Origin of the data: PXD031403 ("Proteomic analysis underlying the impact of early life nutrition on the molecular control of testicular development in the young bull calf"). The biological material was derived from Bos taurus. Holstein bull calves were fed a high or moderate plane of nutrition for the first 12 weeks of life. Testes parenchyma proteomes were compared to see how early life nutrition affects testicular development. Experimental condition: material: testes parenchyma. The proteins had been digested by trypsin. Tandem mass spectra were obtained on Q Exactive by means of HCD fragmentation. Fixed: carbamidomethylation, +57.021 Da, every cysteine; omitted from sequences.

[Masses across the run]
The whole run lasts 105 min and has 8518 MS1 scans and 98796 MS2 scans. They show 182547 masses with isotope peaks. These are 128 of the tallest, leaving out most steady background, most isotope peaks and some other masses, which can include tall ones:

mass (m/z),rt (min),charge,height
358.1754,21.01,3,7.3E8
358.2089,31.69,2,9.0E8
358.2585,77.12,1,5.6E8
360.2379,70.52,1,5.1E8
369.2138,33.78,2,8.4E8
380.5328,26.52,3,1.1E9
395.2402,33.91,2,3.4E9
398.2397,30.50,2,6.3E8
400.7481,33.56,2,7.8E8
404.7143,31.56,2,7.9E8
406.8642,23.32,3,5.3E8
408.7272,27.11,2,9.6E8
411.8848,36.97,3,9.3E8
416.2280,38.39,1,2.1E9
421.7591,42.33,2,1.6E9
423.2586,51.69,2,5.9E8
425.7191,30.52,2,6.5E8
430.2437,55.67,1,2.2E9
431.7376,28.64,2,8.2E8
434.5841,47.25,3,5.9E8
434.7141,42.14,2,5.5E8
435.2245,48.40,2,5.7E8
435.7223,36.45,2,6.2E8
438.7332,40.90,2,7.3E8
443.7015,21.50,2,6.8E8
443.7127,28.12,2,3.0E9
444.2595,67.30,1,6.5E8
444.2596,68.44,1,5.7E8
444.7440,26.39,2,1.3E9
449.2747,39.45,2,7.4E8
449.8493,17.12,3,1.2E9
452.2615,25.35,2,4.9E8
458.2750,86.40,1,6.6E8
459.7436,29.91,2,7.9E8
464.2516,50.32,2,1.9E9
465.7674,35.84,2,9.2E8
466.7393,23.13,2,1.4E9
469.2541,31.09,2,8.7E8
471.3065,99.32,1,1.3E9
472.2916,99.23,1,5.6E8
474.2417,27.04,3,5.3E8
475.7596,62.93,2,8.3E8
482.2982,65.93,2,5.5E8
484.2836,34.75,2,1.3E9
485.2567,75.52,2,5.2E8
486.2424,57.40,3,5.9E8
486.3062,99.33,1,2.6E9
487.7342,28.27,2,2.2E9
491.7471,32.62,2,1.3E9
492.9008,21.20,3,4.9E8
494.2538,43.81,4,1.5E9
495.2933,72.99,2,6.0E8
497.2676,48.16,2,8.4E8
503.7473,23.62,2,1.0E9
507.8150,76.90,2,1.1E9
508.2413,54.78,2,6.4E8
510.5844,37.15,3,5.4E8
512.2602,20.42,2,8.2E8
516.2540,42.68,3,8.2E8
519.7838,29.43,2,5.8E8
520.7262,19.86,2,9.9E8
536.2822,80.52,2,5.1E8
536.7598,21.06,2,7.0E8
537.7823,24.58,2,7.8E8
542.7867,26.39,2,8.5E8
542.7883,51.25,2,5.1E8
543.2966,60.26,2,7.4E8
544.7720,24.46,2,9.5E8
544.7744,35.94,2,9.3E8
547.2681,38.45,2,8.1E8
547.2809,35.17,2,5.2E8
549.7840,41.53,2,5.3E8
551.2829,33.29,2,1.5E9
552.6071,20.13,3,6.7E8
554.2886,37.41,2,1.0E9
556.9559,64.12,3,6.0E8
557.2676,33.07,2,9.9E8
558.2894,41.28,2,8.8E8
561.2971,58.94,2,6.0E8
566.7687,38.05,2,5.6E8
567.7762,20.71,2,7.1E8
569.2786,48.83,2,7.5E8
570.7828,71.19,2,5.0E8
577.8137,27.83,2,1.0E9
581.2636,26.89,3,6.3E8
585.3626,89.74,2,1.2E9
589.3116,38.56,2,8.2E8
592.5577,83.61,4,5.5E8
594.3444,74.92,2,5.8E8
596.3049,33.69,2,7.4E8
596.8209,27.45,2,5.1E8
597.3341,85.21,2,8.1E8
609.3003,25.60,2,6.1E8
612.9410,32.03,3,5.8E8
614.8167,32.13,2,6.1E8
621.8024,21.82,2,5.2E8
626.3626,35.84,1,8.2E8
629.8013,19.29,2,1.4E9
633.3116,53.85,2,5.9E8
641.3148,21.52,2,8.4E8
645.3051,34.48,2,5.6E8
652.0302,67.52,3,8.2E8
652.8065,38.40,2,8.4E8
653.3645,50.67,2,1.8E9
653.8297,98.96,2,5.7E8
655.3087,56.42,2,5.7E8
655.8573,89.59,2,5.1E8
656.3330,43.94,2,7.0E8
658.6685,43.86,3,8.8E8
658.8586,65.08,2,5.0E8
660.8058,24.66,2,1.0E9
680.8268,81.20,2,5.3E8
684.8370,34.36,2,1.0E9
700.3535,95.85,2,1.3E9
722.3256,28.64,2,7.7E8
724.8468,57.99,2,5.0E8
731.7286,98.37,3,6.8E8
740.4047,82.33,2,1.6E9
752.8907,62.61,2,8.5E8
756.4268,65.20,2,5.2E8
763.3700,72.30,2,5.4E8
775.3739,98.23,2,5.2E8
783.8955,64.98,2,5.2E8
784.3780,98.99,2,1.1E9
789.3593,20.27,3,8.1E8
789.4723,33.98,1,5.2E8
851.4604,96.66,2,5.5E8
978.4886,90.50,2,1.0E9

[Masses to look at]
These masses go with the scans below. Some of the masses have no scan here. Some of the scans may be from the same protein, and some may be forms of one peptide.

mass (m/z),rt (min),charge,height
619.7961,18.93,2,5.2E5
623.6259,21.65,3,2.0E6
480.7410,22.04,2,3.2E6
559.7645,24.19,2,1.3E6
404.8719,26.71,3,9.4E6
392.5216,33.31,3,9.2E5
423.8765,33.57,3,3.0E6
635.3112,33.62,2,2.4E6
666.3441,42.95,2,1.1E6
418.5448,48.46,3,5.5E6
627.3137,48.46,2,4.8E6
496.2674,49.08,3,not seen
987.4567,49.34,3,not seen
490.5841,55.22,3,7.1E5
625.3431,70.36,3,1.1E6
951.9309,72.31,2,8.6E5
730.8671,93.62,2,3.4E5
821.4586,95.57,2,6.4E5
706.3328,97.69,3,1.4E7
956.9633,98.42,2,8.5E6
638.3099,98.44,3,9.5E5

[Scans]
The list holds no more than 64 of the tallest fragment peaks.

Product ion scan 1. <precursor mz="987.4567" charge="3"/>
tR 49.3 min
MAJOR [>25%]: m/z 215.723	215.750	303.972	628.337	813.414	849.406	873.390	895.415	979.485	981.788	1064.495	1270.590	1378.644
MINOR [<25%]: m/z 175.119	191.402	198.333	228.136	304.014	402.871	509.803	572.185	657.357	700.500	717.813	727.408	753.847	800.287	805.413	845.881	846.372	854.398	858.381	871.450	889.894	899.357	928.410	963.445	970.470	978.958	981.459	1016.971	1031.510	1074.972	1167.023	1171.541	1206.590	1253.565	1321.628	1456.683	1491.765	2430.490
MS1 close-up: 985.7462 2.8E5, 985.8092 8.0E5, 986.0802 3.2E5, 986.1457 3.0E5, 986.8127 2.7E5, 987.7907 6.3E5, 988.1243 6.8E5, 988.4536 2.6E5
Possible sequences:
- STEACHNVGLLAHDGQVNEDGQPNLER (90%)
From: Cytochrome c oxidase assembly factor 7 (COA7, A0AAA9TD90)
Peak assignments:
175.12 → y1
628.34 → y5
800.29 → b7
813.41 → y7
845.88 → b16(2+)
854.40 → y15(2+)
889.89 → y16(2+)
895.42 → b17(2+)
899.36 → b8
981.46 → prec-H2O(3+)
981.79 → prec-NH3(3+)
1016.97 → b19(2+)
1031.51 → y19(2+)
1167.02 → b22(2+)
1171.54 → y10
1206.59 → y22(2+)
1253.57 → y11-NH3
1270.59 → y11

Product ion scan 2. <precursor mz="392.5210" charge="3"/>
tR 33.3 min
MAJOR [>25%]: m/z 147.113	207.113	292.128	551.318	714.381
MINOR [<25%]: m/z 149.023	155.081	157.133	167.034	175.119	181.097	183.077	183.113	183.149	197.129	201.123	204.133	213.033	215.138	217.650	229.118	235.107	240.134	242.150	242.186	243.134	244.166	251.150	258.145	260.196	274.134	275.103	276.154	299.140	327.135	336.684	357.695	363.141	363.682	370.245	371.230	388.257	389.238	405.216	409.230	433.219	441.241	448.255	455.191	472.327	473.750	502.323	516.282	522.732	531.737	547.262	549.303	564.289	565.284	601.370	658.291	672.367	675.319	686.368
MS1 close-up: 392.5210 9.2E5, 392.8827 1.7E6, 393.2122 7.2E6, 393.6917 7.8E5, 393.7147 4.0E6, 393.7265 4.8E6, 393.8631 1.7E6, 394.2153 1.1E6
Possible sequences:
- IDTCHTPFGK (90%)
From: DNA mismatch repair protein (MSH6, A0AAA9SZP1)
Peak assignments:
147.11 → y1
201.12 → a2
204.13 → y2
229.12 → b2
448.26 → y4
522.73 → y9-H2O(2+)
531.74 → y9(2+)
549.30 → y5
686.37 → y6

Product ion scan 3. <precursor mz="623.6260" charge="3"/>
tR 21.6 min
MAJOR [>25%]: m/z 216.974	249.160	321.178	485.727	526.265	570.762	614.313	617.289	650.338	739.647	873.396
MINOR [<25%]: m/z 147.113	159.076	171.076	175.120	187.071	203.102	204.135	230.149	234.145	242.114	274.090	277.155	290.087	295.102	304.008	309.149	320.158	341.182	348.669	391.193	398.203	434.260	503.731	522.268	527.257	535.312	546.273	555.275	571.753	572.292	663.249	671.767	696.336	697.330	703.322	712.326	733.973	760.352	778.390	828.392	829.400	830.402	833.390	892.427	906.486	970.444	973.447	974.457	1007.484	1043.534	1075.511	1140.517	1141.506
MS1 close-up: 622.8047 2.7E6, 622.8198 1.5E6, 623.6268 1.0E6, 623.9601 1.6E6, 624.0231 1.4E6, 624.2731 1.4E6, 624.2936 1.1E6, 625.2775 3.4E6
Possible sequences:
- LLGSENDTGSPDFYTPR (80%)
From: FERM domain containing 4A (FRMD4A, E1BHJ3), if the peptide is right
Peak assignments:
175.12 → y1
570.76 → y10(2+)
614.31 → b6
712.33 → b7-NH3
830.40 → b8
974.46 → b10
1140.52 → y10

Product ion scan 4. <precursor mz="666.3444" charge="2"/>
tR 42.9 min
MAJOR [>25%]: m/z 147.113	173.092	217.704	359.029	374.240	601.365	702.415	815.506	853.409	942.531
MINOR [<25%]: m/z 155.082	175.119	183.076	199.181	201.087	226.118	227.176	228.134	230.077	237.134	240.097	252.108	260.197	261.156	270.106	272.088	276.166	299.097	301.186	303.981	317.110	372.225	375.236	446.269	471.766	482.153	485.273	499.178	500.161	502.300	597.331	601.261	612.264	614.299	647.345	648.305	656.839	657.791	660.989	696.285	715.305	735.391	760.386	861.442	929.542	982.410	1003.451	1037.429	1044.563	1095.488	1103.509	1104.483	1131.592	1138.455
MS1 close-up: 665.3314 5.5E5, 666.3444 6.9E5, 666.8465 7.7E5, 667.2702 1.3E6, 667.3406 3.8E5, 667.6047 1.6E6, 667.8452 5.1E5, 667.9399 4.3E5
Possible sequences:
- EASDNLTVQNLK (99%)
From: eIF-2-alpha kinase GCN2 (EIF2AK4, E1BAL6)
Peak assignments:
147.11 → y1
173.09 → a2
183.08 → b2-H2O
201.09 → b2
260.20 → y2
270.11 → b3-H2O
299.10 → internal SDN-H2O
317.11 → internal SDN
374.24 → y3
485.27 → y4-NH3
499.18 → b5-H2O
500.16 → b5-NH3
502.30 → y4
601.37 → y5
612.26 → b6-H2O
702.42 → y6
815.51 → y7
929.54 → y8
1044.56 → y9
1131.59 → y10

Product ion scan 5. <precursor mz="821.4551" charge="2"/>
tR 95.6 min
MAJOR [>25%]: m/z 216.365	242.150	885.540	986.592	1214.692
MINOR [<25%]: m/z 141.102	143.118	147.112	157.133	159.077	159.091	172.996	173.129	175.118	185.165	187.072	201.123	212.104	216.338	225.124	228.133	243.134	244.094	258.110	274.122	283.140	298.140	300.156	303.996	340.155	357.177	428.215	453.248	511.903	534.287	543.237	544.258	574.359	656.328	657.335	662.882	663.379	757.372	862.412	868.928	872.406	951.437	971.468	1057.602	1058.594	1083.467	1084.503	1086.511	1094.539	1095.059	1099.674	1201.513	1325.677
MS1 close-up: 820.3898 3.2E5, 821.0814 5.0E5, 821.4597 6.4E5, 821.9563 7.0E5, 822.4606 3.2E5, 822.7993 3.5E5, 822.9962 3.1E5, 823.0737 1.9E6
Possible sequences:
- GELQDLTPTINSLIK (99%)
From: eIF-2-alpha kinase GCN2 (EIF2AK4, E1BAL6)
Peak assignments:
147.11 → y1
159.08 → a2
173.13 → internal SL-CO
187.07 → b2
201.12 → internal SL
225.12 → internal EL-H2O
228.13 → internal IN
242.15 → internal LQ
243.13 → internal EL
244.09 → internal QD
300.16 → b3
357.18 → internal LQD
428.22 → b4
543.24 → b5
574.36 → y5
656.33 → b6
662.88 → y12-H2O(2+)
663.38 → y12-NH3(2+)
757.37 → b7
885.54 → y8
986.59 → y9
1099.67 → y10
1214.69 → y11

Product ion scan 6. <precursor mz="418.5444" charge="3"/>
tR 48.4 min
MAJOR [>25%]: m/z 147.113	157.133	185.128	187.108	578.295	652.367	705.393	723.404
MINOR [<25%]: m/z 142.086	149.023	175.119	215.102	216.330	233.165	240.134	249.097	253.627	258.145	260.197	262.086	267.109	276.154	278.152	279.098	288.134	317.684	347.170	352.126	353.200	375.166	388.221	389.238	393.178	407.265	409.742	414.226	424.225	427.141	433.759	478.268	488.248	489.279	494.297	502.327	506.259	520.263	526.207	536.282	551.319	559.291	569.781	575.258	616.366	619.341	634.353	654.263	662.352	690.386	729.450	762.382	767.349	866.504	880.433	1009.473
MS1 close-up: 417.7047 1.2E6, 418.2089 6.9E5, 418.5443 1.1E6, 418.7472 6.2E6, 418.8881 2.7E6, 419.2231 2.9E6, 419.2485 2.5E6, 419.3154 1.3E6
Possible sequences:
- DVPDHAVLEMK (98%)
From: Heterogeneous nuclear ribonucleoprotein U like 1 (HNRNPUL1, F6Q807)
Peak assignments:
147.11 → y1
187.11 → a2
215.10 → b2
278.15 → y2
414.23 → y7(2+)
424.23 → b8(2+)
520.26 → y9(2+)
619.34 → y5
690.39 → y6

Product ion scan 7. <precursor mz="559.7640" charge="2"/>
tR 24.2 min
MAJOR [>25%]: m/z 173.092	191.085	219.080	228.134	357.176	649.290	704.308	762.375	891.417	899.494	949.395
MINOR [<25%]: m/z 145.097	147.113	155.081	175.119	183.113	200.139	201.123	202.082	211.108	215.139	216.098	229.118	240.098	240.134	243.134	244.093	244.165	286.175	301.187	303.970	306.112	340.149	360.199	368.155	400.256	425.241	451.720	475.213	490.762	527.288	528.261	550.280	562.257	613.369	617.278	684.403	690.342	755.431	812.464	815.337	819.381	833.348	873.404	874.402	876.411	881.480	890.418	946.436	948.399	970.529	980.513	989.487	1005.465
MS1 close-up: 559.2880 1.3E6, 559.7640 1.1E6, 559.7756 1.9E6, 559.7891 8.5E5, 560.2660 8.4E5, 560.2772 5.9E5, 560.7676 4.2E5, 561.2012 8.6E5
Possible sequences:
- TALESPEEDK (99%)
From: Sperm surface protein Sp17 (SPA17, A0AAA9T176)
Peak assignments:
145.10 → a2
147.11 → y1
155.08 → b2-H2O
173.09 → b2
286.18 → b3
617.28 → y5
704.31 → y6
815.34 → y7-H2O
833.35 → y7
946.44 → y8
Likely co-fragmented peptide: LNELSSDANR, 2+, precursor 559.78. Ions: y1 175.12, b2 228.13, b3 357.18, y3 360.20, y5 562.26, y6 649.29, y7 762.38, y8 891.42, y9 1005.47

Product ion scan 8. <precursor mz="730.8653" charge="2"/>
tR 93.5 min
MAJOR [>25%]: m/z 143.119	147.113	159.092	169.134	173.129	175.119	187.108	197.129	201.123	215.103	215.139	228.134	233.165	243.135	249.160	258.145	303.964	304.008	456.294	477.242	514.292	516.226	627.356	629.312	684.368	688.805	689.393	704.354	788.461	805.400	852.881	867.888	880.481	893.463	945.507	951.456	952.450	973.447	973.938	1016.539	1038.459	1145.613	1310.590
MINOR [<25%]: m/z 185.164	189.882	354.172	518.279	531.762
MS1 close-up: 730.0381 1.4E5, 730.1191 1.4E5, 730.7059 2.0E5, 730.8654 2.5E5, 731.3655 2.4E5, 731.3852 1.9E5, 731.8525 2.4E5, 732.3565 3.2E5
Possible sequences:
- DVTEAIQWIEEK (99%)
From: Spectrin alpha chain, erythrocytic 1 (SPTA1, A0A9E7V607)
Peak assignments:
147.11 → y1
159.09 → immonium W
187.11 → a2
215.10 → b2
258.15 → y2-H2O
516.23 → b5
518.28 → y4
629.31 → b6
704.35 → y5
945.51 → y7
1016.54 → y8

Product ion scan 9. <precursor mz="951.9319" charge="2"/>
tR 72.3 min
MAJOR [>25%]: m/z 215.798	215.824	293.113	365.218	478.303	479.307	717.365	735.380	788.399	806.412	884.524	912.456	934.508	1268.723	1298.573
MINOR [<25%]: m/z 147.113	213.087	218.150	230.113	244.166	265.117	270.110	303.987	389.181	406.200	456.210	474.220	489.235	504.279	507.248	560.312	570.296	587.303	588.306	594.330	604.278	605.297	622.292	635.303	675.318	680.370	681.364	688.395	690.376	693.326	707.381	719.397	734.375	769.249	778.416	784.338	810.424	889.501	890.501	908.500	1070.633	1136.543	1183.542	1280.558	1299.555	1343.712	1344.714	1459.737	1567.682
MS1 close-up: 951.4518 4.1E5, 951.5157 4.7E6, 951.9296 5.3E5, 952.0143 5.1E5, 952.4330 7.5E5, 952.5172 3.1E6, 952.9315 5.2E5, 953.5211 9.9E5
Possible sequences:
- VLQQGHFEEDDPDGFLG (90%)
From: Chromosome 7 C19orf67 homolog (C7H19orf67, A0A3Q1N125)
Peak assignments:
605.30 → y6
784.34 → b14(2+)
810.42 → b7
1183.54 → b10
1280.56 → b11-H2O
1298.57 → b11
1567.68 → b14

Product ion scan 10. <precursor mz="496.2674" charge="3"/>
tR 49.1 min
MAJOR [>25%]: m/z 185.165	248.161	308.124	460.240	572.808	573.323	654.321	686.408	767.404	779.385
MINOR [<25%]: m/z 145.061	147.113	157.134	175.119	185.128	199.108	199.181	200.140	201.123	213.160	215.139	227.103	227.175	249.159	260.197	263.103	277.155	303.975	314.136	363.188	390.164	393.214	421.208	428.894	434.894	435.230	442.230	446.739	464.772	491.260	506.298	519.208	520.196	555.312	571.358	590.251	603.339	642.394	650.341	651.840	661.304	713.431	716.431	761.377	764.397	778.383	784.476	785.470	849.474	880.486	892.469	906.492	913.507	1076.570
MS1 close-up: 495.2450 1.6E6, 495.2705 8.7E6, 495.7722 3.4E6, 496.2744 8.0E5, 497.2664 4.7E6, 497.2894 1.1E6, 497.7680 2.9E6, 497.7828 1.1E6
Possible sequences: unknown
Some peaks fit a peptide that may have been co-isolated: SGYLLPDTK, 2+, precursor 497.27. Ions: b2 145.06, y1 147.11, y2 248.16, b3 308.12, y3 363.19, b4 421.21, y4 460.24, y5 573.32, y6 686.41, y7 849.47, y8 906.49

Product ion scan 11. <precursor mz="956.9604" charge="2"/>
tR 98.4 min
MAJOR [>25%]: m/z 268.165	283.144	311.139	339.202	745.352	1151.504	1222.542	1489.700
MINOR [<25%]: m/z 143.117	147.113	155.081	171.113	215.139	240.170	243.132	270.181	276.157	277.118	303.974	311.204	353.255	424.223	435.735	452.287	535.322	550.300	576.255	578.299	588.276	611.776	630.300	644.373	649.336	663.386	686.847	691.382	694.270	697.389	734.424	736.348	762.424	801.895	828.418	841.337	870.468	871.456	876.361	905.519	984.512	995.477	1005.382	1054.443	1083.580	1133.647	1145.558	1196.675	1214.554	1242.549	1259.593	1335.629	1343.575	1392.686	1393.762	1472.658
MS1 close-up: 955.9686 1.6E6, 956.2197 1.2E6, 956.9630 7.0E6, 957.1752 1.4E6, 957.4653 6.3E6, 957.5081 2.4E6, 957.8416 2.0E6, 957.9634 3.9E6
Possible sequences:
- FYLPGLAPVNFCEEEK (99%)
From: Transmembrane 9 superfamily member (TM9SF2, A0AAA9SD81)
Peak assignments:
143.12 → internal GL-CO
147.11 → y1
155.08 → internal PG
171.11 → internal GL
268.17 → internal LPG
276.16 → y2
283.14 → a2
311.14 → b2
339.20 → internal PGLA
424.22 → b3
535.32 → internal PGLAPV
550.30 → a5
576.26 → y9(2+)
578.30 → b5
611.78 → y10(2+)
663.39 → a6
691.38 → b6
694.27 → y5
734.42 → a7
736.35 → y13-H2O(2+)
745.35 → y13(2+)
762.42 → b7
801.90 → y14(2+)
841.34 → y6
1054.44 → y8
1151.50 → y9
1222.54 → y10
1335.63 → y11
1472.66 → y13-NH3
1489.70 → y13

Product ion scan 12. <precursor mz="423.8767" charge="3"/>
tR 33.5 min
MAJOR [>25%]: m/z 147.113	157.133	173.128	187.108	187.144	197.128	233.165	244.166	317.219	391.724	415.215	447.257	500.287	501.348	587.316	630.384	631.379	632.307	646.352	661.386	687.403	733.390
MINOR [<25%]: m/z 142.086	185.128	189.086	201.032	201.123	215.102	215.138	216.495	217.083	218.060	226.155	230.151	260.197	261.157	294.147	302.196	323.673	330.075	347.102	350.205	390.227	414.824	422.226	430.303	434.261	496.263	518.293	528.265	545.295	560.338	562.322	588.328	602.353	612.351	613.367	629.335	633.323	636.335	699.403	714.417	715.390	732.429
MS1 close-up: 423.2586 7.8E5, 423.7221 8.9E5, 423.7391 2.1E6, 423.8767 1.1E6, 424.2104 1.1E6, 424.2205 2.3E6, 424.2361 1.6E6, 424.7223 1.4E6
Against scan 6, this peptide measures about 16.00 Da heavier. Recurring here: that scan's b2 and y1. Moved by the same mass, divided by the ion's charge: that scan's y2 to 294.15, y7(2+) to 422.23, y9(2+) to 528.27.
Possible sequences:
- DVPDHAVLEM(+15.99)K (90%)
From: Heterogeneous nuclear ribonucleoprotein U like 1 (HNRNPUL1, F6Q807)
Peak assignments:
147.11 → y1
187.11 → a2
215.10 → b2
230.15 → y2-CH4SO
294.15 → y2
390.23 → y7-CH4SO(2+)
415.22 → b8-H2O(2+)
422.23 → y7(2+)
496.26 → y9-CH4SO(2+)
528.27 → y9(2+)
Likely co-fragmented peptide: LATISVNK, 2+, precursor 423.26. Ions: b2 185.13, y2 261.16, y4 447.26, y5 560.34, y6 661.39, b7 699.40, y7 732.43

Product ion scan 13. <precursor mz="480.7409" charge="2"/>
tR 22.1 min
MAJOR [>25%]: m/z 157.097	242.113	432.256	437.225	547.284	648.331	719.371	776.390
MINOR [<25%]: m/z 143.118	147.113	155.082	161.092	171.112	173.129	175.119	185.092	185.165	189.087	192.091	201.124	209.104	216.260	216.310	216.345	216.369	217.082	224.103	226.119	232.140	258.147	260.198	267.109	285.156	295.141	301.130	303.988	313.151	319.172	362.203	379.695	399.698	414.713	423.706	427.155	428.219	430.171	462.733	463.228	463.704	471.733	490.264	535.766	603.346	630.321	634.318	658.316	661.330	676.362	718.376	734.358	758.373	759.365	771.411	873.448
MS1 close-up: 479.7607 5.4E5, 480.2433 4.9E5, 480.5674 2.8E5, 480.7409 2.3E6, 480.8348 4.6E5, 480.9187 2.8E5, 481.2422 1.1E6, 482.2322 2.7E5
Possible sequences:
- SPGATDLSGR (99%)
From: HCLS1-binding protein 3 (HS1BP3, A0A3Q1NI16)
Peak assignments:
155.08 → internal PG
157.10 → a2
173.13 → internal LS-CO
175.12 → y1
185.09 → b2
189.09 → internal TD-CO
201.12 → internal LS
217.08 → internal TD
224.10 → b3-H2O
226.12 → internal PGA
232.14 → y2
242.11 → b3
258.15 → internal LSG
285.16 → a4
295.14 → b4-H2O
313.15 → b4
319.17 → y3
379.70 → y8-H2O(2+)
428.22 → y9-H2O(2+)
432.26 → y4
437.23 → y9(2+)
471.73 → prec-H2O(2+)
547.28 → y5
630.32 → y6-H2O
648.33 → y6
719.37 → y7
758.37 → y8-H2O
759.37 → y8-NH3
776.39 → y8
873.45 → y9

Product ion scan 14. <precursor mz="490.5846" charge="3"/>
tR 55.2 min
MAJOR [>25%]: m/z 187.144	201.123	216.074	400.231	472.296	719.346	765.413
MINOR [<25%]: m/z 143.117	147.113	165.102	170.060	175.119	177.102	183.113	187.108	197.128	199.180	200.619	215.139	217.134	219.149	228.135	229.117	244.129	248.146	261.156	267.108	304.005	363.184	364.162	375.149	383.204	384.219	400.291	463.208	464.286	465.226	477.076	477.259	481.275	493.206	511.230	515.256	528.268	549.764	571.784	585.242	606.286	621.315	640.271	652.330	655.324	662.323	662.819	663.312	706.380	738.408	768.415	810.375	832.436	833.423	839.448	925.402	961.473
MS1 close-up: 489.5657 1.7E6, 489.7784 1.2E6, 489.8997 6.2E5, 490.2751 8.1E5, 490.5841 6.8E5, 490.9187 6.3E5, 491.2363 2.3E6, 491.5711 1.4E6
Possible sequences:
- DLVSSEALFHSHK (99%)
From: Spectrin alpha chain, erythrocytic 1 (SPTA1, A0A9E7V607)
Peak assignments:
147.11 → y1
177.10 → y3-H2O(2+)
201.12 → a2
229.12 → b2
528.27 → y9(2+)
571.78 → y10(2+)
621.32 → y11(2+)
655.32 → y5
662.32 → b12(2+)
768.42 → y6
839.45 → y7
Likely co-fragmented peptide: FPEHELGFDPQR, 3+, precursor 491.24. Ions: y1 175.12, y3 400.23, b4 511.23, y4 515.26, b5 640.27, y6 719.35, b7 810.38, y7 832.44, y8 961.47

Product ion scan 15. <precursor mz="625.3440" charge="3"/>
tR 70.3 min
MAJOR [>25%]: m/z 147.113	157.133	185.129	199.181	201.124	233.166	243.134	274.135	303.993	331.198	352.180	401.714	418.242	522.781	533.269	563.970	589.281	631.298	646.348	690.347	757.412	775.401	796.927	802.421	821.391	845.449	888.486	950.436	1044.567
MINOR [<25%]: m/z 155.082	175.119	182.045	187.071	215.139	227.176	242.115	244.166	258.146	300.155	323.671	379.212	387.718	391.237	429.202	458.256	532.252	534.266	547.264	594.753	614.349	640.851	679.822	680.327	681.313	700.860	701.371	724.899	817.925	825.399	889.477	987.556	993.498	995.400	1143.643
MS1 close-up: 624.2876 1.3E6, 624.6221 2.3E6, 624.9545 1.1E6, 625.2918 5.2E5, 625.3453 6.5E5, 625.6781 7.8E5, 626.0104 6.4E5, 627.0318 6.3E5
Possible sequences:
- LAPGSPAHVGVLELDGVSR (99%)
From: SH3 and PX domain-containing protein 2B (SH3PXD2B, A0A3Q1LVH9)
Peak assignments:
157.13 → a2
175.12 → y1
185.13 → b2
242.12 → internal PGS
418.24 → y4
522.78 → y10(2+)
533.27 → y5
547.26 → internal PGSPAH
563.97 → y17(3+)
640.85 → y12(2+)
646.35 → y6
724.90 → y14(2+)
757.41 → b16(2+)
775.40 → y7
796.93 → y16(2+)
845.45 → y17(2+)
888.49 → y8
987.56 → y9
1044.57 → y10
1143.64 → y11

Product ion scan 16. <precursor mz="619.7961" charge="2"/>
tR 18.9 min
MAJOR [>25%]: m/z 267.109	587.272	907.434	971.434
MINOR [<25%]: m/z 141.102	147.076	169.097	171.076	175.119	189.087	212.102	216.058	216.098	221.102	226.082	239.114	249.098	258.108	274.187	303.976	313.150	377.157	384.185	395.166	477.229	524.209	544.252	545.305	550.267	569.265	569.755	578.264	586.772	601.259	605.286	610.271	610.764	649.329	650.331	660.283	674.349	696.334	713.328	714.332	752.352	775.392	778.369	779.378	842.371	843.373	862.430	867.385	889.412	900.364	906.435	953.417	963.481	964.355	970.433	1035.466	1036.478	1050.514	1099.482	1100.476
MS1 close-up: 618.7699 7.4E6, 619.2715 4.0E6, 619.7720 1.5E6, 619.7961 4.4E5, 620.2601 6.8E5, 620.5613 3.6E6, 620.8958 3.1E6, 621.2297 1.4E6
Possible sequences:
- TSSTSTEPSVSR (90%)
From: Oxysterol-binding protein (OSBPL6, A0A3Q1LQK8)
Peak assignments:
171.08 → b2-H2O
175.12 → y1
189.09 → b2
258.11 → b3-H2O
545.31 → y5
569.27 → y11(2+)
674.35 → y6
775.39 → y7
862.43 → y8
963.48 → y9
1050.51 → y10
Likely co-fragmented peptide: HEQEYM(+15.99)EVR, 2+, precursor 618.77. Ions: b2 267.11, y2 274.19, b3 395.17, b4 524.21, y4 550.27, y5 713.33, y6 842.37, y7 970.43, y8 1099.48

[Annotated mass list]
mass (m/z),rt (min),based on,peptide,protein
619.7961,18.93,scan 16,TSSTSTEPSVSR,OSBPL6
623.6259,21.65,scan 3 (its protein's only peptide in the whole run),LLGSENDTGSPDFYTPR (uncertain),"FRMD4A, if the peptide is right (rests on one peptide)"
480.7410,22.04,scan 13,SPGATDLSGR,HS1BP3
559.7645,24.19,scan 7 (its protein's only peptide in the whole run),TALESPEEDK,SPA17 (rests on one peptide)
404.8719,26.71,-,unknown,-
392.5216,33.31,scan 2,IDTCHTPFGK,MSH6
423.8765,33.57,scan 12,DVPDHAVLEM(+15.99)K,HNRNPUL1
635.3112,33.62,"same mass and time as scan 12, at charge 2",DVPDHAVLEM(+15.99)K,HNRNPUL1
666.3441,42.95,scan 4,EASDNLTVQNLK,EIF2AK4
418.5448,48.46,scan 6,DVPDHAVLEMK,HNRNPUL1
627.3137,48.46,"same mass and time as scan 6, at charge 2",DVPDHAVLEMK,HNRNPUL1
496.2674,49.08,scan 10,unknown,-
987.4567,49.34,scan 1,STEACHNVGLLAHDGQVNEDGQPNLER,COA7
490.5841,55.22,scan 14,DLVSSEALFHSHK,SPTA1
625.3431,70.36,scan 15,LAPGSPAHVGVLELDGVSR,SH3PXD2B
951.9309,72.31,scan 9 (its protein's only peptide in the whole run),VLQQGHFEEDDPDGFLG,C7H19orf67 (rests on one peptide)
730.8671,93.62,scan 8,DVTEAIQWIEEK,SPTA1
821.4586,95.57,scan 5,GELQDLTPTINSLIK,EIF2AK4
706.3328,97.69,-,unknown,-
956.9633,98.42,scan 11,FYLPGLAPVNFCEEEK,TM9SF2
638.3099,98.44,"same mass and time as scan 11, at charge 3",FYLPGLAPVNFCEEEK,TM9SF2

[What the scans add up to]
- Scans 4 and 5: 2 peptides of eIF-2-alpha kinase GCN2 (EIF2AK4, E1BAL6). These scans cover residues 1265-1279 and 1502-1513 of its 1649 residues.
- Scans 8 and 14: 2 peptides of Spectrin alpha chain, erythrocytic 1 (SPTA1, A0A9E7V607). These scans cover residues 263-274 and 286-298 of its 2408 residues.